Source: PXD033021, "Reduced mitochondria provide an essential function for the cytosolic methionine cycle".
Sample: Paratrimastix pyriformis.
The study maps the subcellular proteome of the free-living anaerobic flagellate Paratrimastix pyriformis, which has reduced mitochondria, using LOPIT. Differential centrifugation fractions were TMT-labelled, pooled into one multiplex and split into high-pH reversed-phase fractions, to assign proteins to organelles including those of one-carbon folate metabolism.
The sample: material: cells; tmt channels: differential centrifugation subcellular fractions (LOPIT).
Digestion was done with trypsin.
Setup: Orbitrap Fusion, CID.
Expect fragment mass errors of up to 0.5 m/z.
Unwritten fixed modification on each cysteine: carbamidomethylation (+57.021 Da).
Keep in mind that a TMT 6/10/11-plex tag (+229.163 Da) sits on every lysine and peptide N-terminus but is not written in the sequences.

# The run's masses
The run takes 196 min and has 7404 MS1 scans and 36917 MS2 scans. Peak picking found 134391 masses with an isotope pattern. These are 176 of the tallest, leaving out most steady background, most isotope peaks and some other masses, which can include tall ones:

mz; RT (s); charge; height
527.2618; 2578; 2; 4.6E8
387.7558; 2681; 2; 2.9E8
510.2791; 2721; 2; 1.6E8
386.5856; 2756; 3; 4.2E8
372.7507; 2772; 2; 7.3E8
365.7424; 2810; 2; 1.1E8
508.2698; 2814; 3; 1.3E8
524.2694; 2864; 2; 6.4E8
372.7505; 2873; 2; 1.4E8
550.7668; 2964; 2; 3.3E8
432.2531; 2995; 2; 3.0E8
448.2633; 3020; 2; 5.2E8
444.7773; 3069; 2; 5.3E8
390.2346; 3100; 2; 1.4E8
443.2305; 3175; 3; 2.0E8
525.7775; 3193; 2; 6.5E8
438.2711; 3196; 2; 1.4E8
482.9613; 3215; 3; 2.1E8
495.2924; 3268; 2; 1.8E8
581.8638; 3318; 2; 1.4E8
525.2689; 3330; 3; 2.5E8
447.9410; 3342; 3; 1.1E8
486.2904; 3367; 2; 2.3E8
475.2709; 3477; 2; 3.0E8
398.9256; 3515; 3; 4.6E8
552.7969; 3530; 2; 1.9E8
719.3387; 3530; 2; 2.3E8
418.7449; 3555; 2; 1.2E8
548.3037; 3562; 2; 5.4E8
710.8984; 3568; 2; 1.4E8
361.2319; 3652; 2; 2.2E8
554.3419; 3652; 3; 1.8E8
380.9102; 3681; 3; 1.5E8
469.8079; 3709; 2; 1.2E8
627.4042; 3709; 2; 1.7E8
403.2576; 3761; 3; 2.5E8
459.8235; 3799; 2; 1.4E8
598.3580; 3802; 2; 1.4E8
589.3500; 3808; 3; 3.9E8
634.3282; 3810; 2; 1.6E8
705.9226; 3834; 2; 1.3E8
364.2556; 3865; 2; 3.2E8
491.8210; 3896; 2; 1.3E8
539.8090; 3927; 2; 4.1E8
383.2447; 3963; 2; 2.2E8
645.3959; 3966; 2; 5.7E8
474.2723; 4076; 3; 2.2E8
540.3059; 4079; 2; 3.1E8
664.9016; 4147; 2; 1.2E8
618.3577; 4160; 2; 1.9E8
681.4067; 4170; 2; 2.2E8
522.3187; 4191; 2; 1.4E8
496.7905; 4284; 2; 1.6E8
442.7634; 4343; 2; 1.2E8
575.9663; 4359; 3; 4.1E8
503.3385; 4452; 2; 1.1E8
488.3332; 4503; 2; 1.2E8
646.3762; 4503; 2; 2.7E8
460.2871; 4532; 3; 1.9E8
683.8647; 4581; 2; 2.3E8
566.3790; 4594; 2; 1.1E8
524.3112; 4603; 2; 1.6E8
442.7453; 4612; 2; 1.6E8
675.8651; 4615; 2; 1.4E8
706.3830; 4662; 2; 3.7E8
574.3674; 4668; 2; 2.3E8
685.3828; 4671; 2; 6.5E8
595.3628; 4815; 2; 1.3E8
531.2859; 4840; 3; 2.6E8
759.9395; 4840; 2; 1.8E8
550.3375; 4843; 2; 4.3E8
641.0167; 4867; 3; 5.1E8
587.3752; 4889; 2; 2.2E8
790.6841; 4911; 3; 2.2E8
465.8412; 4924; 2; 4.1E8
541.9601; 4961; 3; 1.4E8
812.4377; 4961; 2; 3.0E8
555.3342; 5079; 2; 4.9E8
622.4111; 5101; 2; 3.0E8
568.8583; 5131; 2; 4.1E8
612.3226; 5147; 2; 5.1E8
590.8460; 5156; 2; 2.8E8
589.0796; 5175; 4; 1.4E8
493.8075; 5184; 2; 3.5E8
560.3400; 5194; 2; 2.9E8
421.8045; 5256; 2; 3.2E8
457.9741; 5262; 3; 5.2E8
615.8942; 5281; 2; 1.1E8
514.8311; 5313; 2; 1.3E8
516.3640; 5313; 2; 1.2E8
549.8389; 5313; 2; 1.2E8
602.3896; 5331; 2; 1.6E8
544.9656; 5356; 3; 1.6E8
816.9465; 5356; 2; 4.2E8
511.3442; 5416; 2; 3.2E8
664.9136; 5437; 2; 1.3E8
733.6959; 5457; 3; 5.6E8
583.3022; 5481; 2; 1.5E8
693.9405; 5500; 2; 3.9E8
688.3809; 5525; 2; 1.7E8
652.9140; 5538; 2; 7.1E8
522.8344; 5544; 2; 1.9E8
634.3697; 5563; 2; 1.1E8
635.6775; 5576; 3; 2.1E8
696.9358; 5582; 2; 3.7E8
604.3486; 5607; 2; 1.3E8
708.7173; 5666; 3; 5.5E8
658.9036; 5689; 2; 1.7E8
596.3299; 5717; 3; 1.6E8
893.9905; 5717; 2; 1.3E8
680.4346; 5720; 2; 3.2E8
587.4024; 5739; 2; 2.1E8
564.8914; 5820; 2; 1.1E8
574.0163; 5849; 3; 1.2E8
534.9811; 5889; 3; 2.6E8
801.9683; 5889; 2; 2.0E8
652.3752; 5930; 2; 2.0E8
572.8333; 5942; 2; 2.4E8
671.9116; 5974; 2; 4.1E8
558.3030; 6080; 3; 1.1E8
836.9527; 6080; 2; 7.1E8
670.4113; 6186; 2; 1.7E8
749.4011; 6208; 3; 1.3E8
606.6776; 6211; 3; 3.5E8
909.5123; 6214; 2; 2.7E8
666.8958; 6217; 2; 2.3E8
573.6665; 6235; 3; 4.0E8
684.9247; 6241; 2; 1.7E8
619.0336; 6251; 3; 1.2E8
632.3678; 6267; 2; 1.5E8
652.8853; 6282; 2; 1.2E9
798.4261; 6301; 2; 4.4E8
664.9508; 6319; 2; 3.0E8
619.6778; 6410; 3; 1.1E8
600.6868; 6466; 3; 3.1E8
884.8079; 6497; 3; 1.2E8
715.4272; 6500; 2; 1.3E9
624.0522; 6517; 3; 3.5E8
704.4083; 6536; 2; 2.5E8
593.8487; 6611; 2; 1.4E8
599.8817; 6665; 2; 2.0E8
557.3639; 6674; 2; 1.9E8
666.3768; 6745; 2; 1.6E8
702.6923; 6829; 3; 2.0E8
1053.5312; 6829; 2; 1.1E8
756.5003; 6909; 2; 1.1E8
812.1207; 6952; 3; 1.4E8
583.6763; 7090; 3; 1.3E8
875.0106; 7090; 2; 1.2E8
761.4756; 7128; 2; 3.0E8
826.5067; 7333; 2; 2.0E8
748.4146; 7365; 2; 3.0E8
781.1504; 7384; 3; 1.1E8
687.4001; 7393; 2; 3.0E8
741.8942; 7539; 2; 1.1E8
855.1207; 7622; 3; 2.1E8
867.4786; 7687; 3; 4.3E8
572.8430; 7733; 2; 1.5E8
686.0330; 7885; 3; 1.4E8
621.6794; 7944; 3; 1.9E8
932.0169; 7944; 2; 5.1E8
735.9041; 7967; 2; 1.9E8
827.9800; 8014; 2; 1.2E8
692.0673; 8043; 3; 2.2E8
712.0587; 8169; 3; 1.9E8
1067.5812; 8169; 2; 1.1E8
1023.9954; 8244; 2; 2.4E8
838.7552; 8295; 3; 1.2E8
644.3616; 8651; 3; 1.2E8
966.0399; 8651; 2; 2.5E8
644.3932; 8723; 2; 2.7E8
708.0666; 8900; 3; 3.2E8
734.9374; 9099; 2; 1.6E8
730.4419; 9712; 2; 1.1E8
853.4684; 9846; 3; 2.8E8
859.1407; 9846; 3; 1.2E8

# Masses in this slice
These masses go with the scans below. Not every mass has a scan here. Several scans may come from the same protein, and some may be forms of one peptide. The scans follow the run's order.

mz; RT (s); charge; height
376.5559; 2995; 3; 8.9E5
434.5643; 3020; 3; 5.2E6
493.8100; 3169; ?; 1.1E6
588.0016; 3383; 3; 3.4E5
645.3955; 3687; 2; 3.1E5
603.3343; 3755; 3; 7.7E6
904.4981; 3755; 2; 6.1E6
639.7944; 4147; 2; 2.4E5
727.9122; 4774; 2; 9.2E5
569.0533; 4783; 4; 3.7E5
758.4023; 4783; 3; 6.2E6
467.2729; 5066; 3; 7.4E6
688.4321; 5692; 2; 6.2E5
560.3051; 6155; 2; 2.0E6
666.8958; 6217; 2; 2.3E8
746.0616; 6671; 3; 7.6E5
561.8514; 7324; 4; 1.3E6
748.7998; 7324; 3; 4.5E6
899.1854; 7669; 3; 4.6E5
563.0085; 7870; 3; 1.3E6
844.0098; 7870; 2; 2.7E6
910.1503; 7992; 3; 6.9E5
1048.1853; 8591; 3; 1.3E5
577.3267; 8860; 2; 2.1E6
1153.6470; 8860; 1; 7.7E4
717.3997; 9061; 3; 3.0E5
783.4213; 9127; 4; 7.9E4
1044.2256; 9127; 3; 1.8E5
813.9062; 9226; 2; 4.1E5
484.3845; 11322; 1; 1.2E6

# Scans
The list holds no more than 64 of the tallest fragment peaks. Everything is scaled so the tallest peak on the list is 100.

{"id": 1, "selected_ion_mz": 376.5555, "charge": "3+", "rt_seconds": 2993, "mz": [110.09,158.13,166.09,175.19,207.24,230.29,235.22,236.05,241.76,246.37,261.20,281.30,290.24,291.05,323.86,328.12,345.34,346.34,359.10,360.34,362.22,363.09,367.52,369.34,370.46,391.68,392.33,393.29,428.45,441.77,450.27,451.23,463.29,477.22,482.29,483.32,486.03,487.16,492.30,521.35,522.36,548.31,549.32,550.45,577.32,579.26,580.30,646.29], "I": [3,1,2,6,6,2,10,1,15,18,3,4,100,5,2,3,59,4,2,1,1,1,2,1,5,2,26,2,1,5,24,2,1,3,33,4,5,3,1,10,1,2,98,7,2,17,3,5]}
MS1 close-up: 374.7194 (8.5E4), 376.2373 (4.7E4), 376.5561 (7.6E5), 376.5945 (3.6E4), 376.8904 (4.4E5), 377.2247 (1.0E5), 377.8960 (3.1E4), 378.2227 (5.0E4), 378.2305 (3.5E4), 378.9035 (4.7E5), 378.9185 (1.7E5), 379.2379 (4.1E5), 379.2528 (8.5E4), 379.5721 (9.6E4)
Assignments: 175.19 y1 +R, 246.37 y2 +A, 345.34 y3 +V, 482.29 y4 +H, 241.76 y4(2+), 579.26 y5 +P, 290.24 y5(2+), 450.27 b2 +YG, 549.32 b3 +V, 646.29 b4 +P, 392.33 b5(2+) +H, 441.77 b6(2+) +V, 477.22 b7(2+) +A, 521.35 a3, 110.09 immonium H, 451.23 b2 isotope, 483.32 y4 isotope, 550.45 b3 isotope, 580.30 y5 isotope
Top candidate: YGVPHVAR
Estimated confidence: near certain

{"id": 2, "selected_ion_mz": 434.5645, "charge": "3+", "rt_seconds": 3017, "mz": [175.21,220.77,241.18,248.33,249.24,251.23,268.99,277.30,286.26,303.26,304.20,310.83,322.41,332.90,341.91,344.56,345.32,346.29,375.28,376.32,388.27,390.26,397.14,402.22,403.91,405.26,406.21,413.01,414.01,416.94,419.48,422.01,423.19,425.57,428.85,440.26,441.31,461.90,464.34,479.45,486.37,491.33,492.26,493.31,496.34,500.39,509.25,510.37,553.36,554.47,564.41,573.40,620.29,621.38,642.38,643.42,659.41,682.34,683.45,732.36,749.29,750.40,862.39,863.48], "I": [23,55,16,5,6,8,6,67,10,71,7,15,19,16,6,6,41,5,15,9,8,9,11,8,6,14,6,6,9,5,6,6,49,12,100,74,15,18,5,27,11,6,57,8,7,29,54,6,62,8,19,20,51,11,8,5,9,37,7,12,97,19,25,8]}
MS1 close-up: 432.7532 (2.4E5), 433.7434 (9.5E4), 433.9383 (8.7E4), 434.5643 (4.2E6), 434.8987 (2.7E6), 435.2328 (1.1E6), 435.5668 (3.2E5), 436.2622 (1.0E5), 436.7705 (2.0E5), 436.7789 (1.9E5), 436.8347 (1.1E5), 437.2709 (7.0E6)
Assignments: 175.21 y1 +R, 303.26 y2 +Q, 440.26 y3 +H, 220.77 y3(2+), 553.36 y4 +L, 277.30 y4(2+), 682.34 y5 +E, 341.91 y5(2+), 479.45 y7(2+) +FQ, 345.32 b1 +D, 492.26 b2 +F, 620.29 b3 +Q, 749.29 b4 +E, 375.28 b4(2+), 862.39 b5 +L, 500.39 b6(2+) +H, 564.41 b7(2+) +Q, 286.26 y2-NH3, 491.33 b6-H2O(2+), 464.34 a2, 428.85 precursor-H2O(3+), 441.31 y3 isotope, 493.31 b2 isotope, 554.47 y4 isotope, 621.38 b3 isotope, 683.45 y5 isotope, 750.40 b4 isotope, 863.48 b5 isotope
Top candidate: DFQELHQR
Estimated confidence: near certain

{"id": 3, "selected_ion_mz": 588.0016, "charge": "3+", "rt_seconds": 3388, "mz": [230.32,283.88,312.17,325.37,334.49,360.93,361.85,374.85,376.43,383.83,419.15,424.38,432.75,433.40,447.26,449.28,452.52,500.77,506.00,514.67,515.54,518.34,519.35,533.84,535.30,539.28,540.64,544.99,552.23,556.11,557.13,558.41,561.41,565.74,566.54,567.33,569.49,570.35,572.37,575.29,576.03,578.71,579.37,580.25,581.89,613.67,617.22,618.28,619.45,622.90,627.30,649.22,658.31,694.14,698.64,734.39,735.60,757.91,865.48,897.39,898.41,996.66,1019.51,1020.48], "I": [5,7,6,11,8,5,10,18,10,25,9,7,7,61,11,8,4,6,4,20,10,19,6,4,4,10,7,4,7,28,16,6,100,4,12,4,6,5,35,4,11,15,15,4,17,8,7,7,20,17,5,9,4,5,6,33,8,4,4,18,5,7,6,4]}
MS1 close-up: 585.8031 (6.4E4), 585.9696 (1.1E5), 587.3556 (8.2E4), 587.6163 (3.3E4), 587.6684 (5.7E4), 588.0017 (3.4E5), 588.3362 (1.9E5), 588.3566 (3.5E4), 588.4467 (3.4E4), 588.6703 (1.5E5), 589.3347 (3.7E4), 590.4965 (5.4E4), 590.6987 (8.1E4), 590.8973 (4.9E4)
Assignments: 376.43 y1 +K, 447.26 y2 +A, 518.34 y3 +A, 619.45 y4 +T, 734.39 y5 +D, 897.39 y6 +Y, 449.28 y6(2+), 996.66 y7 +V, 566.54 b4, 383.83 b6(2+) +TV, 865.48 b7 +V, 433.40 b7(2+), 514.67 b8(2+) +Y, 572.37 b9(2+) +D, 622.90 b10(2+) +T, 539.28 y8-H2O(2+), 374.85 b6-H2O(2+), 649.22 b5-H2O or b11-H2O(2+), 519.35 y3 isotope, 898.41 y6 isotope
Top candidate: AAGHTVVYDTAAK
Estimated confidence: near certain

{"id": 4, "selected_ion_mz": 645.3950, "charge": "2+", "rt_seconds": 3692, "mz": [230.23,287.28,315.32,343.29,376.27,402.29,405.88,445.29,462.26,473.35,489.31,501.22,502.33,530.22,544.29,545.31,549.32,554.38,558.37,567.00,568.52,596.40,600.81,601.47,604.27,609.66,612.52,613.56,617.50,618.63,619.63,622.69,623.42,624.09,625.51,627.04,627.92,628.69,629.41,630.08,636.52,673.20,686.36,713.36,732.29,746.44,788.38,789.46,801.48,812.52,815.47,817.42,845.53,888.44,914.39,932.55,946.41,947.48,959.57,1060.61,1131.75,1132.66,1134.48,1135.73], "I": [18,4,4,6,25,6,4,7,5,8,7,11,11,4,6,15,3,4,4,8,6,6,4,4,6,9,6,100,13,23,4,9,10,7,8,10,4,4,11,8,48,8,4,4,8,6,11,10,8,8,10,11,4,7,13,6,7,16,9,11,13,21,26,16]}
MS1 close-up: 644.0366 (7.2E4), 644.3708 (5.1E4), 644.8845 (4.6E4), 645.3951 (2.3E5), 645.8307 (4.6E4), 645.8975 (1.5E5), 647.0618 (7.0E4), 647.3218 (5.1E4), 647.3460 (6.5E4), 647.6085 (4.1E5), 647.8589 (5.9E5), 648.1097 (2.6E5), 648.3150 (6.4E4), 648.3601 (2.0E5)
Assignments: 376.27 y1 +K, 489.31 y2 +L, 617.50 y3 +Q, 746.44 y4 +E, 817.42 y5 +A, 888.44 y6 +A, 959.57 y7 +A, 402.29 b2 +TA, 473.35 b3 +A, 544.29 b4 +A, 673.20 b5 +E, 801.48 b6 +Q, 914.39 b7 +L, 445.29 a3, 636.52 precursor-H2O(2+)
Top candidate: TAAAEQLK
Estimated confidence: very likely

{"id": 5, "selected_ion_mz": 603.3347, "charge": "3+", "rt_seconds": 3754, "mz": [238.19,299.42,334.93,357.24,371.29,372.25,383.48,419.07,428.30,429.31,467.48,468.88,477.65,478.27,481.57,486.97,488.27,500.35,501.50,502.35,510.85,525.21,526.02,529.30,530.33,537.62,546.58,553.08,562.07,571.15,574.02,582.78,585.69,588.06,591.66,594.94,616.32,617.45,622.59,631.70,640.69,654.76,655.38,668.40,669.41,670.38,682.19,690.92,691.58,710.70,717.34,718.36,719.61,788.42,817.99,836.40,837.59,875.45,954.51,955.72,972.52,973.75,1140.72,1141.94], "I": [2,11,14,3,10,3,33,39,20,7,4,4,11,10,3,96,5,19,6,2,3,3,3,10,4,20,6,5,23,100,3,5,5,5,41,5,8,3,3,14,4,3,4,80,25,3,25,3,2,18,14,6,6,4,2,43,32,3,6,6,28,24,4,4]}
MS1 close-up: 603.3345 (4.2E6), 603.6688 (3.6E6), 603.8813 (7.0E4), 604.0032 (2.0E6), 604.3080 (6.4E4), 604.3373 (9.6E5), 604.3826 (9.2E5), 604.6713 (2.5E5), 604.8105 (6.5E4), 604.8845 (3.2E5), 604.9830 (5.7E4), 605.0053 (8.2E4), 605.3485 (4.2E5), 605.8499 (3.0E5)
Assignments: 371.29 y3 +PVR, 428.30 y4 +G, 529.30 y5 +T, 616.32 y6 +S, 717.34 y7 +T, 788.42 y8 +A, 875.45 y9 +S, 972.52 y10 +P, 486.97 y10(2+), 1140.72 y12 +PA, 571.15 y12(2+), 654.76 y14(2+) +PA, 500.35 b4, 299.42 b5(2+) +P, 668.40 b6 +A, 334.93 b6(2+), 383.48 b7(2+) +P, 836.40 b8 +A, 510.85 b10(2+) +PS, 954.51 y10-H2O, 501.50 b4 isotope, 530.33 y5 isotope, 617.45 y6 isotope, 669.41 b6 isotope, 718.36 y7 isotope
Top candidate: AAGAPAPAPSATSTGPVR
Estimated confidence: near certain

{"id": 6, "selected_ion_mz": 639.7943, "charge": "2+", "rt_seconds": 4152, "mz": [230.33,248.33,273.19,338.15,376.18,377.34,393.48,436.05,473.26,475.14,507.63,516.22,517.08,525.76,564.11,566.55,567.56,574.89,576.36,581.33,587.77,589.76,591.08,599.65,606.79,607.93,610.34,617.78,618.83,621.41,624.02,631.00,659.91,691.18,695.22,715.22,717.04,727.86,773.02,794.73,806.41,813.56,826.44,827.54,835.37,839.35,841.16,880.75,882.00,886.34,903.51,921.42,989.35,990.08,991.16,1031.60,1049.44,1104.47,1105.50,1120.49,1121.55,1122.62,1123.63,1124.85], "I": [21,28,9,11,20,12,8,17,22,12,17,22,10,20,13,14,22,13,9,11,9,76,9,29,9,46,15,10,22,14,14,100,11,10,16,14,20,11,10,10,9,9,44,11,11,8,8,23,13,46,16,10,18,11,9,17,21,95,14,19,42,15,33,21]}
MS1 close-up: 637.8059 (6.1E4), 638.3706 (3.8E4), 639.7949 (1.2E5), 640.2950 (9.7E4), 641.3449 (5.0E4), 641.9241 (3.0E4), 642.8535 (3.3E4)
Assignments: 715.22 y5, 886.34 y7 +GN, 564.11 b3 +YGN, 695.22 b4 +M, 826.44 b5 +M, 989.35 b6 +Y, 1104.47 b7 +D, 273.19 y2-NH3, 631.00 precursor-H2O(2+), 827.54 b5 isotope, 1105.50 b7 isotope
Top candidate: YGNMMYDR
Estimated confidence: likely

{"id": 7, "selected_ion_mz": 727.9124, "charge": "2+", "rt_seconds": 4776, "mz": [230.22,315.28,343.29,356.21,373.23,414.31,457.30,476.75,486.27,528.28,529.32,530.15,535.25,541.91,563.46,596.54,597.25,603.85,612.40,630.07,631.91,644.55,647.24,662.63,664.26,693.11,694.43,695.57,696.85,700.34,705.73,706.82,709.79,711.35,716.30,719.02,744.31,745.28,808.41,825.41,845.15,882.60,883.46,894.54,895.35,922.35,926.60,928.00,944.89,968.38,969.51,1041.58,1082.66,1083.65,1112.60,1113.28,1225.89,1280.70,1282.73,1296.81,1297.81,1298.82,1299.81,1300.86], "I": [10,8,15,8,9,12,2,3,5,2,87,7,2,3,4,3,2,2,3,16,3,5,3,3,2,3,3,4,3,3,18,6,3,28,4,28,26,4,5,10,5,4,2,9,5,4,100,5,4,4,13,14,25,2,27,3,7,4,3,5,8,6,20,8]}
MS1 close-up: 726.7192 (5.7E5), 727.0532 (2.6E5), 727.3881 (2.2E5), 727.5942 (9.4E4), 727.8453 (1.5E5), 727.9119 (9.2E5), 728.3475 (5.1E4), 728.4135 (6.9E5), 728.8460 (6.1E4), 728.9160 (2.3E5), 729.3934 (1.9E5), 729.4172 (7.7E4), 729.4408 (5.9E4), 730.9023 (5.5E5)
Assignments: 373.23 y3 +PTR, 486.27 y4 +L, 711.35 y6 +PQ, 825.41 y7 +N, 926.60 y8 +T, 1041.58 y9 +D, 1112.60 y10 +A, 343.29 b1 +L, 414.31 b2 +A, 529.32 b3 +D, 744.31 b5 +TN, 969.51 b7 +PQ, 1082.66 b8 +L, 1280.70 b10 +PT, 597.25 y5-NH3, 694.43 y6-NH3, 808.41 y7-NH3, 612.40 b4-H2O, 315.28 a1, 719.02 precursor-H2O(2+), 530.15 b3 isotope, 745.28 b5 isotope, 1083.65 b8 isotope
Top candidate: LADTNPQLPTR
Estimated confidence: near certain

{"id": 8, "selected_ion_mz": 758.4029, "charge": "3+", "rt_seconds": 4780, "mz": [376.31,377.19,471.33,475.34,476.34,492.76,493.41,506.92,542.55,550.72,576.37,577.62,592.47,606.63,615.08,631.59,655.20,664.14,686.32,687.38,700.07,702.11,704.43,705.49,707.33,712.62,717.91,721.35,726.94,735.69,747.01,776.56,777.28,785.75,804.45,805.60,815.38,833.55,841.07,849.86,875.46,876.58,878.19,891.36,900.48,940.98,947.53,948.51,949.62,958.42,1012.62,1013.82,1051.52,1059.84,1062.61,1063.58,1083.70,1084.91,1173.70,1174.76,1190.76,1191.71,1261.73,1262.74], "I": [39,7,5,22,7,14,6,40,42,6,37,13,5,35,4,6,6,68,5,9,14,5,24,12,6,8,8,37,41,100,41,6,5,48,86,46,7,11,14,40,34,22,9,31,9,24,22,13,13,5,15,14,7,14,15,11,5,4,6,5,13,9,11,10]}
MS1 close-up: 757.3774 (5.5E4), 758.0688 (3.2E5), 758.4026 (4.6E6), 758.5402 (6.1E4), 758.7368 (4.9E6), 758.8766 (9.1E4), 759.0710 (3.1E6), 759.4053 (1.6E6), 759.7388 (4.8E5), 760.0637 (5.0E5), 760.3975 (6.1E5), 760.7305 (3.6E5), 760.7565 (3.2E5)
Assignments: 376.31 y1 +K, 475.34 y2 +V, 576.37 y3 +T, 704.43 y4 +Q, 833.55 y5 +E, 947.53 y6 +N, 1062.61 y7 +D, 1190.76 y8 +Q, 1261.73 y9 +A, 631.59 y9(2+), 700.07 y10(2+) +H, 735.69 y11(2+) +A, 471.33 b2 +LQ, 804.45 b5 +AFD, 875.46 b6 +A, 1012.62 b7 +H, 506.92 b7(2+), 1083.70 b8 +A, 542.55 b8(2+), 606.63 b9(2+) +Q, 664.14 b10(2+) +D, 721.35 b11(2+) +N, 785.75 b12(2+) +E, 849.86 b13(2+) +Q, 687.38 y4-NH3, 377.19 y1 isotope, 476.34 y2 isotope, 705.49 y4 isotope, 805.60 b5 isotope, 876.58 b6 isotope, 948.51 y6 isotope, 1063.58 y7 isotope, 1191.71 y8 isotope, 1262.74 y9 isotope
Top candidate: LQAFDAHAQDNEQTVK
Estimated confidence: near certain

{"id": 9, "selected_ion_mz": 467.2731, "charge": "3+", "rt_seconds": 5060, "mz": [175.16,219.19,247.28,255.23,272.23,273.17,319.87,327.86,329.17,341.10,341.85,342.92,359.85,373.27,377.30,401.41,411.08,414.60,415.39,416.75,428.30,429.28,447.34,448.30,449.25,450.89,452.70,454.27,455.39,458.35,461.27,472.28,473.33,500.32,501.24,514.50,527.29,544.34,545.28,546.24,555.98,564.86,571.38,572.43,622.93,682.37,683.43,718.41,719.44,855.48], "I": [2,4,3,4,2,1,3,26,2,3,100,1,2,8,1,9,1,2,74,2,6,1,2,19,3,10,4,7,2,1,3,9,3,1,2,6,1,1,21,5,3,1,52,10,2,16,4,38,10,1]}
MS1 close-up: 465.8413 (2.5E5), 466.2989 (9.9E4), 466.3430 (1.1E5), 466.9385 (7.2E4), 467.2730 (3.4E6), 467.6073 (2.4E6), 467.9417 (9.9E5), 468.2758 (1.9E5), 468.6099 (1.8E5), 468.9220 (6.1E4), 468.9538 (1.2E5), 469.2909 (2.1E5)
Assignments: 272.23 y2 +PR, 373.27 y3 +T, 472.28 y4 +V, 571.38 y5 +V, 718.41 y6 +F, 359.85 y6(2+), 855.48 y7 +H, 428.30 y7(2+), 448.30 b2 +FA, 545.28 b3 +P, 682.37 b4 +H, 415.39 b5(2+) +F, 514.50 b7(2+) +VV, 255.23 y2-NH3, 454.27 y4-H2O, 555.98 b8-H2O(2+), 341.85 b4(2+) or y9(3+), 449.25 b2 isotope, 455.39 y4-H2O isotope, 473.33 y4 isotope, 546.24 b3 isotope, 572.43 y5 isotope, 683.43 b4 isotope, 719.44 y6 isotope
Top candidate: FAPHFVVTPR
Estimated confidence: near certain

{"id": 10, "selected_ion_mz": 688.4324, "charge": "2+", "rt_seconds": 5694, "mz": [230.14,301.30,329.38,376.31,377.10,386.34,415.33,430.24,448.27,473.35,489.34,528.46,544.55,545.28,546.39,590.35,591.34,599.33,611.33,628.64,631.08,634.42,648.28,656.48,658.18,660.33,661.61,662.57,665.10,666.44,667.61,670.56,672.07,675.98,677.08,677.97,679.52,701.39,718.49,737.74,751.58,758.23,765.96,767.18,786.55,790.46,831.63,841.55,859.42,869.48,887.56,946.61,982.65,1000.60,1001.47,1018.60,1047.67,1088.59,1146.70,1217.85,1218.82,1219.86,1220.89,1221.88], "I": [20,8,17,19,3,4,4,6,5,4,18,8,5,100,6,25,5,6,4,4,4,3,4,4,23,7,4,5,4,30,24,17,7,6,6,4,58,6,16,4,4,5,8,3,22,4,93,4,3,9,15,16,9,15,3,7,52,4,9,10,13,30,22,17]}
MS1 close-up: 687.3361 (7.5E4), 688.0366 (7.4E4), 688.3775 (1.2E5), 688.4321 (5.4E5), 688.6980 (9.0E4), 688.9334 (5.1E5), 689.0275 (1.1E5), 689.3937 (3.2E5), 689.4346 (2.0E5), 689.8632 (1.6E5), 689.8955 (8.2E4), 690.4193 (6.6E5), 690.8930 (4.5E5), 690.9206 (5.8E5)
Assignments: 376.31 y1 +K, 489.34 y2 +L, 590.35 y3 +T, 718.49 y4 +Q, 831.63 y5 +L, 946.61 y6 +D, 1047.67 y7 +T, 329.38 b1 +V, 430.24 b2 +T, 545.28 b3 +D, 786.55 b5 +LQ, 887.56 b6 +T, 1000.60 b7 +L, 701.39 y4-NH3, 869.48 b6-H2O, 982.65 b7-H2O, 301.30 a1, 679.52 precursor-H2O(2+), 546.39 b3 isotope, 591.34 y3 isotope, 1001.47 b7 isotope
Top candidate: VTDLQTLK
Estimated confidence: near certain

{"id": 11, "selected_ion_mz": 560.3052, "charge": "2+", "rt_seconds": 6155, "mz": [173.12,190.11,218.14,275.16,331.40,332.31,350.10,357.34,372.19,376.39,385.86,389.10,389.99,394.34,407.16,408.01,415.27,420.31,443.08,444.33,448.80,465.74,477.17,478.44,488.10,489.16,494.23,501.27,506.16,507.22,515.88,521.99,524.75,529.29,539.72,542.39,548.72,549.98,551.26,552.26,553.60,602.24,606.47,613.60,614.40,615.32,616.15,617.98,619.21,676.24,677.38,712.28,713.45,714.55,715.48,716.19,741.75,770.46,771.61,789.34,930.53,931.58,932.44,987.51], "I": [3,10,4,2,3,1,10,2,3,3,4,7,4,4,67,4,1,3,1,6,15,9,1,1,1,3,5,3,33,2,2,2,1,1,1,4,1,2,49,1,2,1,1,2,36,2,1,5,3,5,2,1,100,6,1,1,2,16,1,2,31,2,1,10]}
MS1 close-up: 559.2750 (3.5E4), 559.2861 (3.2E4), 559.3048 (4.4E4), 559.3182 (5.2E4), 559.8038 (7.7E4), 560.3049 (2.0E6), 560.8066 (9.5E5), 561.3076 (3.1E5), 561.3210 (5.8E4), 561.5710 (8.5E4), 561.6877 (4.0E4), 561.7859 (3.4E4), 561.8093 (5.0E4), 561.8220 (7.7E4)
Assignments: 190.11 y2 +GN, 350.10 y3 +C, 407.16 y4 +G, 506.16 y5 +V, 676.24 y7 +GL, 789.34 y8 +L, 444.33 b2 +TL, 501.27 b3 +G, 614.40 b4 +L, 713.45 b5 +V, 770.46 b6 +G, 930.53 b7 +C, 987.51 b8 +G, 173.12 y2-NH3, 389.10 y4-H2O, 489.16 y5-NH3, 551.26 precursor-H2O(2+), 408.01 y4 isotope, 507.22 y5 isotope, 615.32 b4 isotope, 677.38 y7 isotope, 714.55 b5 isotope, 771.61 b6 isotope, 931.58 b7 isotope
Top candidate: TLGLVGCGN
Estimated confidence: near certain

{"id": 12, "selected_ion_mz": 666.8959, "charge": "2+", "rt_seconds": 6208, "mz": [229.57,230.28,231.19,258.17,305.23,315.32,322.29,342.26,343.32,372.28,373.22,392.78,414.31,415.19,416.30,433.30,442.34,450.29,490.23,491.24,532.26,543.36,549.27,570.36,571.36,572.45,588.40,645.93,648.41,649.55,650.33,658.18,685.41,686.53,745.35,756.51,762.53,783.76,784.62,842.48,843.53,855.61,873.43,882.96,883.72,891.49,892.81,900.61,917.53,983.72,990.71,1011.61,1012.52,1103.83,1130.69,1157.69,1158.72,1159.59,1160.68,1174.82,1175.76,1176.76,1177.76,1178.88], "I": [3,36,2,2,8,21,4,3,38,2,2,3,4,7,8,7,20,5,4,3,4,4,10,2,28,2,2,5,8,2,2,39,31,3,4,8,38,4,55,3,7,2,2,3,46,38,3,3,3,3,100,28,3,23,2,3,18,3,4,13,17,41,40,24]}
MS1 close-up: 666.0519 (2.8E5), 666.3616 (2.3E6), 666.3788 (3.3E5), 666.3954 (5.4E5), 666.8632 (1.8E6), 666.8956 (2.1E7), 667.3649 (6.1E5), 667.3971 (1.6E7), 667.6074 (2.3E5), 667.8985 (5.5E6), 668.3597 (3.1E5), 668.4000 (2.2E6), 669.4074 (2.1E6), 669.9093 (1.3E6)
Assignments: 322.29 y2 +FR, 450.29 y3 +Q, 549.27 y4 +V, 648.41 y5 +V, 762.53 y6 +N, 891.49 y7 +E, 990.71 y8 +V, 343.32 b1 +I, 442.34 b2 +V, 571.36 b3 +E, 685.41 b4 +N, 784.62 b5 +V, 883.72 b6 +V, 1011.61 b7 +Q, 1158.72 b8 +F, 305.23 y2-NH3, 433.30 y3-NH3, 532.26 y4-NH3, 745.35 y6-NH3, 873.43 y7-H2O, 315.32 a1, 414.31 a2, 543.36 a3, 756.51 a5, 855.61 a6, 983.72 a7, 1130.69 a8, 658.18 precursor-H2O(2+), 572.45 b3 isotope, 649.55 y5 isotope, 686.53 b4 isotope, 1012.52 b7 isotope, 1159.59 b8 isotope
Top candidate: IVENVVQFR
Estimated confidence: near certain

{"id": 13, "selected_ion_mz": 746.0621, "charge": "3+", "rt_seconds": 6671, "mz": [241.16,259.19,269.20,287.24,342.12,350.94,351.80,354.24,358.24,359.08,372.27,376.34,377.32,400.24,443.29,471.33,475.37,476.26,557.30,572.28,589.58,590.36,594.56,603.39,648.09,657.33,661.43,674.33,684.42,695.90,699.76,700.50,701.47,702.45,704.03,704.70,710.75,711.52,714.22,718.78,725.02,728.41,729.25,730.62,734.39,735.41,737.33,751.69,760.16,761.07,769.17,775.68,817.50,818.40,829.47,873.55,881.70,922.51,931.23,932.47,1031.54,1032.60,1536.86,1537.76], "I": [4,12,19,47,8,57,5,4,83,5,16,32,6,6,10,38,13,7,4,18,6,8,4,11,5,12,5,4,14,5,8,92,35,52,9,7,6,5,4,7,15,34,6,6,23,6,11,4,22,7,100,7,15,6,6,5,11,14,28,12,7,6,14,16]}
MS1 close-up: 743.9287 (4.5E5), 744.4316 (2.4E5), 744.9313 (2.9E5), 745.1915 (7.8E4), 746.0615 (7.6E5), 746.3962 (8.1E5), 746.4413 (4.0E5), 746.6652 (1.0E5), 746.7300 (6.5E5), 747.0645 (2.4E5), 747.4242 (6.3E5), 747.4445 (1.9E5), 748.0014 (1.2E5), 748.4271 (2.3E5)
Assignments: 376.34 y1 +K, 475.37 y2 +V, 700.50 y4 +PQ, 350.94 y4(2+), 829.47 y5 +E, 760.16 y11(2+), 287.24 b1 +G, 400.24 b2 +I, 590.36 b3 +W[Trp->Kynurenin], 661.43 b4 +A, 817.50 b6 +GV, 1031.54 b8 +DV, 1536.86 b12, 769.17 b12(2+), 881.70 b14(2+) +PQ, 931.23 b15(2+) +V, 358.24 y1-H2O, 572.28 b3-H2O, 259.19 a1, 372.27 a2, 603.39 y3 or y8(2+), 359.08 y1-H2O isotope, 377.32 y1 isotope, 701.47 y4 isotope, 818.40 b6 isotope, 1537.76 b12 isotope
Top candidate: GIW[Trp->Kynurenin]AGVDVM[Oxidation]DNEPQVK
Estimated confidence: very likely

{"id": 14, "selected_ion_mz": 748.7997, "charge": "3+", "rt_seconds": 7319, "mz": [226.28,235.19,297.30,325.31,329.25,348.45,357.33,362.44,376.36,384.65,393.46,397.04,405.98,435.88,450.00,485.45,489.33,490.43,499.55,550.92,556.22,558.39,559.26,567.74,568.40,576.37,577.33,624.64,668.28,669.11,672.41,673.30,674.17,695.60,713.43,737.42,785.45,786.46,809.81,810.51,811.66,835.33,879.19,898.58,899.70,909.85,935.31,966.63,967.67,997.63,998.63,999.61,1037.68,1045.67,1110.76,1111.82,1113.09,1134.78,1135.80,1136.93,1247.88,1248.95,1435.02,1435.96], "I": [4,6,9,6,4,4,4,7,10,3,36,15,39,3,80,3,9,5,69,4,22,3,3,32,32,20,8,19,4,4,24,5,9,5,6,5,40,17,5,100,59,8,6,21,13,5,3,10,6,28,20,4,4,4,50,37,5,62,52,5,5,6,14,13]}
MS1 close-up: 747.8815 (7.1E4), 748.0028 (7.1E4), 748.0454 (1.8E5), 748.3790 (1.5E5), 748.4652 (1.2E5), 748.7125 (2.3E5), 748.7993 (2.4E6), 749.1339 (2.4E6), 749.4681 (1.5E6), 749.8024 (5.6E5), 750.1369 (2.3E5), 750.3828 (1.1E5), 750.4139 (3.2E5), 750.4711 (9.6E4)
Assignments: 376.36 y1 +K, 489.33 y2 +L, 576.37 y3 +S, 713.43 y4 +H, 357.33 y4(2+), 810.51 y5 +P, 405.98 y5(2+), 966.63 y7 +GV, 1037.68 y8 +A, 1134.78 y9 +P, 1247.88 y10 +L, 624.64 y10(2+), 674.17 y11(2+) +V, 329.25 b1 +V, 672.41 b5, 785.45 b6 +L, 393.46 b6(2+), 898.58 b7 +I, 997.63 b8 +V, 499.55 b8(2+), 1110.76 b9 +L, 556.22 b9(2+), 1435.02 b13, 935.31 b17(2+), 558.39 y3-H2O, 450.00 y11(3+) or b7(2+), 567.74 y9(2+) or y14(3+), 577.33 y3 isotope, 673.30 b5 isotope, 786.46 b6 isotope, 811.66 y5 isotope, 899.70 b7 isotope, 967.67 y7 isotope, 998.63 b8 isotope, 1111.82 b9 isotope, 1135.80 y9 isotope, 1435.96 b13 isotope
Top candidate: VSAGQLIVLPAGVPHSLK
Estimated confidence: near certain

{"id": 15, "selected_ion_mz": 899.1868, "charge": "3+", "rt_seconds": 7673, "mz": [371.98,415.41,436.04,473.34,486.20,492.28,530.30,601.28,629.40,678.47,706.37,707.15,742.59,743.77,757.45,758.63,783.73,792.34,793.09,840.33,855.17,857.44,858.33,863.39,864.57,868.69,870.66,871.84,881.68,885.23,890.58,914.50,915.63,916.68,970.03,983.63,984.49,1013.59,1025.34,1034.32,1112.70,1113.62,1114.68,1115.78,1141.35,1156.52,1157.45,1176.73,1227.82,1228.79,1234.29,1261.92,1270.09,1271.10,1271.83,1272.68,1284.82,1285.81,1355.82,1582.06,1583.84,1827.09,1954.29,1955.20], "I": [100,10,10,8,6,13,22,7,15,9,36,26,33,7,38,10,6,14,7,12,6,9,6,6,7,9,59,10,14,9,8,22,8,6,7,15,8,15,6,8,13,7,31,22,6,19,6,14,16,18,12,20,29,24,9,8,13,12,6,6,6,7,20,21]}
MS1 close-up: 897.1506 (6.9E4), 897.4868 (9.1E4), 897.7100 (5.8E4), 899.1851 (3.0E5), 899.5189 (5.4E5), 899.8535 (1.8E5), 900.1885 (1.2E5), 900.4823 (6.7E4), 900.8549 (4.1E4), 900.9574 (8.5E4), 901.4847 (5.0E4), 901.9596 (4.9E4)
Assignments: 742.59 y4, 371.98 y4(2+), 914.50 y6 +GD, 1013.59 y7 +V, 1114.68 y8 +T, 1227.82 y9 +I, 706.37 y11(2+) +AL, 1583.84 y13 +GD, 792.34 y13(2+), 970.03 y16(2+) +ILE, 1034.32 y17(2+) +Q, 530.30 b3 +DAN, 629.40 b4 +V, 757.45 b5 +Q, 870.66 b6 +I, 436.04 b6(2+), 983.63 b7 +L, 1112.70 b8 +E, 1284.82 b10 +GD, 1355.82 b11 +A, 678.47 b11(2+), 1582.06 b13 +LI, 1156.52 b18(2+), 783.73 y13-H2O(2+), 1025.34 y17-H2O(2+), 857.44 y14(2+) or y5, 743.77 y4 isotope, 758.63 b5 isotope, 871.84 b6 isotope, 915.63 y6 isotope, 984.49 b7 isotope, 1113.62 b8 isotope, 1115.78 y8 isotope, 1285.81 b10 isotope
Top candidate: DANVQILEGDALITVGDKPIR
Estimated confidence: near certain

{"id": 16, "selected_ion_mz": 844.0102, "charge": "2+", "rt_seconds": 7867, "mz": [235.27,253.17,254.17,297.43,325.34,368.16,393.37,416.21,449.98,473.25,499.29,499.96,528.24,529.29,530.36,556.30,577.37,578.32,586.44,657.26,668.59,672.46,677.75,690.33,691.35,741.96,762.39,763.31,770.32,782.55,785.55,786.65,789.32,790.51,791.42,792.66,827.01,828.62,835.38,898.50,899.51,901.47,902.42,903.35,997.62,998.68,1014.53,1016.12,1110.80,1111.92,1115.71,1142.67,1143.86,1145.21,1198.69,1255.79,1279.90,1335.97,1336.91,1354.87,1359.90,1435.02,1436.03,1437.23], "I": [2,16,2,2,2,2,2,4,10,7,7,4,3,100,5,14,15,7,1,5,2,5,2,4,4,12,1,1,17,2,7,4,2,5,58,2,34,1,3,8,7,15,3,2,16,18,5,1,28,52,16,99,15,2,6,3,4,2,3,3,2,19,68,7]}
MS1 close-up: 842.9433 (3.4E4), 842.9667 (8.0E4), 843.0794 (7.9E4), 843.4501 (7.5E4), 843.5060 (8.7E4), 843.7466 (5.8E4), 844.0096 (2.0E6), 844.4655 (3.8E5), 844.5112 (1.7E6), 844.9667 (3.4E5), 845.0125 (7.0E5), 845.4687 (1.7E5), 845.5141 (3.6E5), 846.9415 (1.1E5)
Compared with scan 14, this peptide measures about 557.37 Da lighter. Recurring here: that scan's b5, b6, b7, b8, b9 and b13. Shifted by that mass: that scan's y5 to 253.17 (y2 here), y9 to 577.37 (y6 here), y10 to 690.33 (y7 here).
Assignments: 253.17 y2 +PH, 577.37 y6, 690.33 y7 +L, 416.21 b2 +VS, 672.46 b5 +AGQ, 785.55 b6 +L, 898.50 b7 +I, 997.62 b8 +V, 1110.80 b9 +L, 1335.97 b12 +PAG, 1435.02 b13 +V, 235.27 y2-H2O, 578.32 y6 isotope, 786.65 b6 isotope
Top candidate: VSAGQLIVLPAGVPH
Estimated confidence: very likely

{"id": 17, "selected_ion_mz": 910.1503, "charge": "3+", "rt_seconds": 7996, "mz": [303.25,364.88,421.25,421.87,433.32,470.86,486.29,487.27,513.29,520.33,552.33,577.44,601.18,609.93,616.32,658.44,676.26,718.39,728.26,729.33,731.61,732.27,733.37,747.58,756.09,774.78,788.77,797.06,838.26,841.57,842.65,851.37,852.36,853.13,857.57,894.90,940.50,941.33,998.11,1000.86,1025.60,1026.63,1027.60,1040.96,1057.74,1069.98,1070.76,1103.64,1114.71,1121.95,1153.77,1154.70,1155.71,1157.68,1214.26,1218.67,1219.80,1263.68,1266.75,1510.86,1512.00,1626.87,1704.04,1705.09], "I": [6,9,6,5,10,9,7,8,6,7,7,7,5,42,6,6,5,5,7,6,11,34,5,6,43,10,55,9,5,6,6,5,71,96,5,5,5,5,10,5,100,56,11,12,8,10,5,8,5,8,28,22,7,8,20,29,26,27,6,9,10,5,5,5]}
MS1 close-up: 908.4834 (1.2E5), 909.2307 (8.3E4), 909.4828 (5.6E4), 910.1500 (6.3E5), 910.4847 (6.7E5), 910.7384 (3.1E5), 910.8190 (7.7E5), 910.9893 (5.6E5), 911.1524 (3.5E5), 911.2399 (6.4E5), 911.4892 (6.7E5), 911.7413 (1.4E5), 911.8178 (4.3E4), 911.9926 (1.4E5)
Assignments: 303.25 y3 +GAR, 487.27 y5 +AI, 616.32 y6 +E, 857.57 y8 +QI, 1025.60 y10 +PA, 513.29 y10(2+), 1153.77 y11 +Q, 577.44 y11(2+), 1266.75 y12 +L, 1510.86 y14 +PF, 756.09 y14(2+), 894.90 y16(2+) +YD, 728.26 b4, 364.88 b4(2+), 841.57 b5 +I, 421.25 b5(2+), 940.50 b6 +V, 470.86 b6(2+), 1103.64 b7 +Y, 552.33 b7(2+), 1218.67 b8 +D, 609.93 b8(2+), 658.44 b9(2+) +P, 732.27 b10(2+) +F, 788.77 b11(2+) +L, 1704.04 b12 +Q, 852.36 b12(2+), 1121.95 b17(2+), 1026.63 y10 isotope, 1154.70 y11 isotope, 1219.80 b8 isotope, 1512.00 y14 isotope, 1705.09 b12 isotope
Top candidate: DM[Oxidation]HVIVYDPFLQPAQIEAIGAR
Estimated confidence: near certain

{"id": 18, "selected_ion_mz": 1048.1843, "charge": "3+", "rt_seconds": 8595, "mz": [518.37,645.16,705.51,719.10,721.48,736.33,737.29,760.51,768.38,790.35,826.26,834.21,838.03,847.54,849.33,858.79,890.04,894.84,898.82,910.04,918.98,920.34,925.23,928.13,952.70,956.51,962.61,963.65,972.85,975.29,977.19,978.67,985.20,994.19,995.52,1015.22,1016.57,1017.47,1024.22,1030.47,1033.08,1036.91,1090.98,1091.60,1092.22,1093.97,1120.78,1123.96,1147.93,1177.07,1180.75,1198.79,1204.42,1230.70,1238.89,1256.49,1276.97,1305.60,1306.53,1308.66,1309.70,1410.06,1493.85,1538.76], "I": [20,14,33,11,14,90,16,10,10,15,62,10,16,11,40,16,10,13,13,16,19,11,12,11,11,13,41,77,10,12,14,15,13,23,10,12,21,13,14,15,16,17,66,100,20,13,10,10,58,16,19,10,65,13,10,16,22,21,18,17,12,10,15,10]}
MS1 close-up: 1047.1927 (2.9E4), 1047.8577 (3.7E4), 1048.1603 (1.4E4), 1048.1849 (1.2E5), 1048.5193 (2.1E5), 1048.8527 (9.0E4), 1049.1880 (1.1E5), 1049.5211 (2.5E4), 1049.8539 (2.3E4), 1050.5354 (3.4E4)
Assignments: 518.37 y4, 736.33 y6 +SM, 849.33 y7 +L, 962.61 y8 +I, 721.48 b4, 1180.75 b8, 1308.66 b9 +Q, 705.51 b10(2+) +T, 826.26 b12(2+) +QI, 1090.98 b17(2+), 1147.93 b18(2+) +I, 1204.42 b19(2+) +L, 925.23 b14-H2O(2+), 1238.89 b20-H2O(2+), 737.29 y6 isotope, 1309.70 b9 isotope
Top candidate: YQAELSQMQTQISETNVILSMDNNR
Estimated confidence: very likely

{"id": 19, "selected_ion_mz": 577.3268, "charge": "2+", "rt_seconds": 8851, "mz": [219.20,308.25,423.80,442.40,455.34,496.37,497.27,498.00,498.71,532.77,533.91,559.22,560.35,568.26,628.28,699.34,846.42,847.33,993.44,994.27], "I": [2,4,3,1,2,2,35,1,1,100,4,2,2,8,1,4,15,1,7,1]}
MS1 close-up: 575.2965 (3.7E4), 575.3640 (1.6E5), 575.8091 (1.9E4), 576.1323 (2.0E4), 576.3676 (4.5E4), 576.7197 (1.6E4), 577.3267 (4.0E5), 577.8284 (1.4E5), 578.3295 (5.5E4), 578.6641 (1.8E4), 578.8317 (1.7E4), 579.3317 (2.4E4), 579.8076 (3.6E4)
Assignments: 308.25 y3 +FAA, 628.28 b4, 699.34 b5 +A, 846.42 b6 +F, 993.44 b7 +F, 568.26 precursor-H2O(2+), 847.33 b6 isotope, 994.27 b7 isotope
Top candidate: IVGEAFFAA
Estimated confidence: near certain

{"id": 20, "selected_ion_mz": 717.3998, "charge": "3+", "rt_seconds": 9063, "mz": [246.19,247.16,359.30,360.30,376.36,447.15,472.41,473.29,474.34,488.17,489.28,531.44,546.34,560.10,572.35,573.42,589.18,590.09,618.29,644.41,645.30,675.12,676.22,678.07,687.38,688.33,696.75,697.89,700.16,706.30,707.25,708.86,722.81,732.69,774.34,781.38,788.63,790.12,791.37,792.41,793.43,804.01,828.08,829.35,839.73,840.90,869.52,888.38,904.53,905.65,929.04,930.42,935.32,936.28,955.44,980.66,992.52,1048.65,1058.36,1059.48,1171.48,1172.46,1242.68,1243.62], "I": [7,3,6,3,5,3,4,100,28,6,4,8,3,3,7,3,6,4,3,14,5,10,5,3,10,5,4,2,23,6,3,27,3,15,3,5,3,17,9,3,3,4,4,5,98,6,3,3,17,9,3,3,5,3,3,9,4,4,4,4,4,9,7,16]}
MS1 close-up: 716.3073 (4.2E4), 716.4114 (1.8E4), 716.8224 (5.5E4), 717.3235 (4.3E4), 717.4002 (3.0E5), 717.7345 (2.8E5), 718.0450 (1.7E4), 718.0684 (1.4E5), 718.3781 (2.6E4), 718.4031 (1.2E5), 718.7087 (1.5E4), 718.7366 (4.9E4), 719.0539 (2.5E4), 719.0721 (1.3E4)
Assignments: 376.36 y1 +K, 473.29 y2 +P, 572.35 y3 +V, 687.38 y4 +D, 644.41 b4, 904.53 b6 +FL, 618.29 b9(2+) +SDE, 732.69 b11(2+) +DL, 790.12 b12(2+) +D, 839.73 b13(2+) +V, 474.34 y2 isotope, 573.42 y3 isotope, 645.30 b4 isotope, 688.33 y4 isotope, 905.65 b6 isotope
Top candidate: MAVIFLSDEDLDVPK
Estimated confidence: near certain

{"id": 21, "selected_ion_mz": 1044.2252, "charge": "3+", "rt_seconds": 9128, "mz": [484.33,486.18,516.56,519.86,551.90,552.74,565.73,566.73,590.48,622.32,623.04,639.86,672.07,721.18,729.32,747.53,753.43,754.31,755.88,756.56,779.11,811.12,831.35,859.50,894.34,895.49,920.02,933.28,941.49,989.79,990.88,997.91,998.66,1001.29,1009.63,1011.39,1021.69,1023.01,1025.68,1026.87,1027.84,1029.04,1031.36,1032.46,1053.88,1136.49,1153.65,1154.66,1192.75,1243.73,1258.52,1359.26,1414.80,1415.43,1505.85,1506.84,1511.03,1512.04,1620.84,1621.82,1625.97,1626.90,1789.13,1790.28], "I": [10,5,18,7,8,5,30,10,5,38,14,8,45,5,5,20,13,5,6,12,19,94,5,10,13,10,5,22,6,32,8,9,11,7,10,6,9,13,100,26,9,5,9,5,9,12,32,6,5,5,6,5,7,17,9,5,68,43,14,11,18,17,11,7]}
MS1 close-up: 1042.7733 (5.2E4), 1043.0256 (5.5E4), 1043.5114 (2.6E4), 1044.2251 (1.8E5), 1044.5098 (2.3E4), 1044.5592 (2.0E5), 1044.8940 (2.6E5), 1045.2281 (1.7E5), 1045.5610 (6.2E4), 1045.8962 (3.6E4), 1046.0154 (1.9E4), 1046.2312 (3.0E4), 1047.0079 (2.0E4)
Compared with scan 17, this peptide measures about 402.22 Da heavier. Shared peaks include that scan's y10, y11, y14 and y14(2+). Moved by the same mass, divided by the ion's charge: scan 17's b5 to 1243.73 (b9 here), b5(2+) to 622.32 (b9(2+) here), b6(2+) to 672.07 (b10(2+) here), b7 to 1505.85 (b11 here), b7(2+) to 753.43 (b11(2+) here).
Assignments: 1025.68 y10, 1153.65 y11 +Q, 1511.03 y14 +PFL, 755.88 y14(2+), 1625.97 y15 +D, 1789.13 y16 +Y, 1001.29 y18(2+) +IV, 1359.26 y24(2+), 747.53 b5, 1031.36 b7 +M[Oxidation]H, 516.56 b7(2+), 1243.73 b9 +VI, 622.32 b9(2+), 672.07 b10(2+) +V, 1505.85 b11 +Y, 753.43 b11(2+), 1620.84 b12 +D, 811.12 b12(2+), 859.50 b13(2+) +P, 933.28 b14(2+) +F, 989.79 b15(2+) +L, 1053.88 b16(2+) +Q, 1258.52 b20(2+), 1414.80 b23(2+) +EAI, 1026.87 y10 isotope, 1032.46 b7 isotope, 1154.66 y11 isotope, 1506.84 b11 isotope, 1512.04 y14 isotope, 1621.82 b12 isotope, 1626.90 y15 isotope, 1790.28 y16 isotope
Top candidate: AIAFDM[Oxidation]HVIVYDPFLQPAQIEAIGAR
Estimated confidence: near certain

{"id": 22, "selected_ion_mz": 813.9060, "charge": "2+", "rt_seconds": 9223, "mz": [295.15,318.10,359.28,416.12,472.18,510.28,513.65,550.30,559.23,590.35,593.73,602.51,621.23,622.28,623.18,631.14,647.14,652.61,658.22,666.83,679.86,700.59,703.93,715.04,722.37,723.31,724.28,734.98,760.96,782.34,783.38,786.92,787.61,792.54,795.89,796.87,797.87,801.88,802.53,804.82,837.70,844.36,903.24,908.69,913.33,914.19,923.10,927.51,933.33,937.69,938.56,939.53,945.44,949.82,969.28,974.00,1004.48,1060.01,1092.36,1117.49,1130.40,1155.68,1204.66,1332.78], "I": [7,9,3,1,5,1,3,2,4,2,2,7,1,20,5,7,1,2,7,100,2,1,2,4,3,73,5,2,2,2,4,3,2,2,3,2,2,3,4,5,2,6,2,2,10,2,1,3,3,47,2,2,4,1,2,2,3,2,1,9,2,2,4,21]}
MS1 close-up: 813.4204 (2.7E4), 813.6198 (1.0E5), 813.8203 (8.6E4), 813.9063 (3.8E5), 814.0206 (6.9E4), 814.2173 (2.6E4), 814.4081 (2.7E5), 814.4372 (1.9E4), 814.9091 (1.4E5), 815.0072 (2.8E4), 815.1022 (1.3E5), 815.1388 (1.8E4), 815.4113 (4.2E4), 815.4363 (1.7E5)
Assignments: 295.15 y2 +LY, 783.38 y7, 969.28 y9 +GE, 359.28 b1 +E, 472.18 b2 +L, 658.22 b3 +W, 844.36 b5 +GE, 1004.48 b6 +C, 1117.49 b7 +L, 1204.66 b8 +S, 1332.78 b10 +GA, 804.82 precursor-H2O(2+)
Top candidate: ELWGECLSGALY
Estimated confidence: very likely

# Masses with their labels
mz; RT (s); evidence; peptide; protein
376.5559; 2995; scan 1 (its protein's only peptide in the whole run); YGVPHVAR; Nuclear pore complex protein Nup85 (A0ABQ8UMD2) (rests on one peptide)
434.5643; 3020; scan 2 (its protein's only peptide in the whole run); DFQELHQR; protein disulfide-isomerase (A0ABQ8ULF6) (rests on one peptide)
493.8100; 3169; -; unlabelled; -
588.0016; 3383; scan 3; AAGHTVVYDTAAK; Phosphoglycerate dehydrogenase (A0ABQ8UHT1)
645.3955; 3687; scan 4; TAAAEQLK; Cytoplasmic dynein 2 heavy chain 1 (A0ABQ8UDJ7)
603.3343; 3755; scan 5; AAGAPAPAPSATSTGPVR; Arsenite methyltransferase (A0ABQ8UHB6)
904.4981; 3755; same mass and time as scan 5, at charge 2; AAGAPAPAPSATSTGPVR; Arsenite methyltransferase (A0ABQ8UHB6)
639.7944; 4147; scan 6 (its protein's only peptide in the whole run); YGNMMYDR (uncertain); Flagellar radial spoke protein 3 (A0ABQ8UPC0), if the peptide is right (rests on one peptide)
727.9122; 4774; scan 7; LADTNPQLPTR; Cytoplasmic dynein 2 heavy chain 1 (A0ABQ8UDJ7)
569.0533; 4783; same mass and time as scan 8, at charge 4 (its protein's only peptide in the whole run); LQAFDAHAQDNEQTVK; 26S proteasome non-ATPase regulatory subunit 14 (A0ABQ8UG51) (rests on one peptide)
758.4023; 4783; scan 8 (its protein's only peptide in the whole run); LQAFDAHAQDNEQTVK; 26S proteasome non-ATPase regulatory subunit 14 (A0ABQ8UG51) (rests on one peptide)
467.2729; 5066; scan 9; FAPHFVVTPR; Arsenite methyltransferase (A0ABQ8UHB6)
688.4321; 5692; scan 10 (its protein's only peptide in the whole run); VTDLQTLK; non-specific serine/threonine protein kinase (A0ABQ8US20) (rests on one peptide)
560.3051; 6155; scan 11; TLGLVGCGN; Phosphoglycerate dehydrogenase (A0ABQ8UHT1)
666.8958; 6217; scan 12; IVENVVQFR; Phosphoglycerate dehydrogenase (A0ABQ8UHT1)
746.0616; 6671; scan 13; GIW[Trp->Kynurenin]AGVDVM[Oxidation]DNEPQVK; Phosphoglycerate dehydrogenase (A0ABQ8UHT1)
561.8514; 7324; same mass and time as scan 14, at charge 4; VSAGQLIVLPAGVPHSLK; Cytoplasmic dynein 2 heavy chain 1 (A0ABQ8UDJ7)
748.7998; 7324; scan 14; VSAGQLIVLPAGVPHSLK; Cytoplasmic dynein 2 heavy chain 1 (A0ABQ8UDJ7)
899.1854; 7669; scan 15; DANVQILEGDALITVGDKPIR; Cytoplasmic dynein 2 heavy chain 1 (A0ABQ8UDJ7)
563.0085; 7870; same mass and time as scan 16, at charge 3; VSAGQLIVLPAGVPH; Cytoplasmic dynein 2 heavy chain 1 (A0ABQ8UDJ7)
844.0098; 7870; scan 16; VSAGQLIVLPAGVPH; Cytoplasmic dynein 2 heavy chain 1 (A0ABQ8UDJ7)
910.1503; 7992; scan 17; DM[Oxidation]HVIVYDPFLQPAQIEAIGAR; Phosphoglycerate dehydrogenase (A0ABQ8UHT1)
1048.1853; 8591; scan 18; YQAELSQMQTQISETNVILSMDNNR; KRT1 of Homo sapiens (or a close relative), a contaminant
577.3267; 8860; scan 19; IVGEAFFAA; Phosphoglycerate dehydrogenase (A0ABQ8UHT1)
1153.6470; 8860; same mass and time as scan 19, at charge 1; IVGEAFFAA; Phosphoglycerate dehydrogenase (A0ABQ8UHT1)
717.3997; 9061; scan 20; MAVIFLSDEDLDVPK; Cytoplasmic dynein 2 heavy chain 1 (A0ABQ8UDJ7)
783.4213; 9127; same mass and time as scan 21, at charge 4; AIAFDM[Oxidation]HVIVYDPFLQPAQIEAIGAR; Phosphoglycerate dehydrogenase (A0ABQ8UHT1)
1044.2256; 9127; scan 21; AIAFDM[Oxidation]HVIVYDPFLQPAQIEAIGAR; Phosphoglycerate dehydrogenase (A0ABQ8UHT1)
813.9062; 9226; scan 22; ELWGECLSGALY; Arsenite methyltransferase (A0ABQ8UHB6)
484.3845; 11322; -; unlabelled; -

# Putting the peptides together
- Scans 3, 11, 12, 13, 17, 19 and 21: 7 peptides of Phosphoglycerate dehydrogenase (PAPYR_6384, A0ABQ8UHT1). These scans cover residues 43-55, 141-149, 168-176, 185-210, 238-246 and 275-290 of its 343 residues.
- Scans 4, 7, 14, 15, 16 and 20: 6 peptides of Cytoplasmic dynein 2 heavy chain 1 (PAPYR_7168, A0ABQ8UDJ7). These scans cover residues 67-105, 120-134, 534-544 and 1392-1399 of its 1540 residues.
- Scans 5, 9 and 22: 3 peptides of Arsenite methyltransferase (PAPYR_6940, A0ABQ8UHB6). These scans cover residues 236-247, 505-514 and 663-680 of its 690 residues.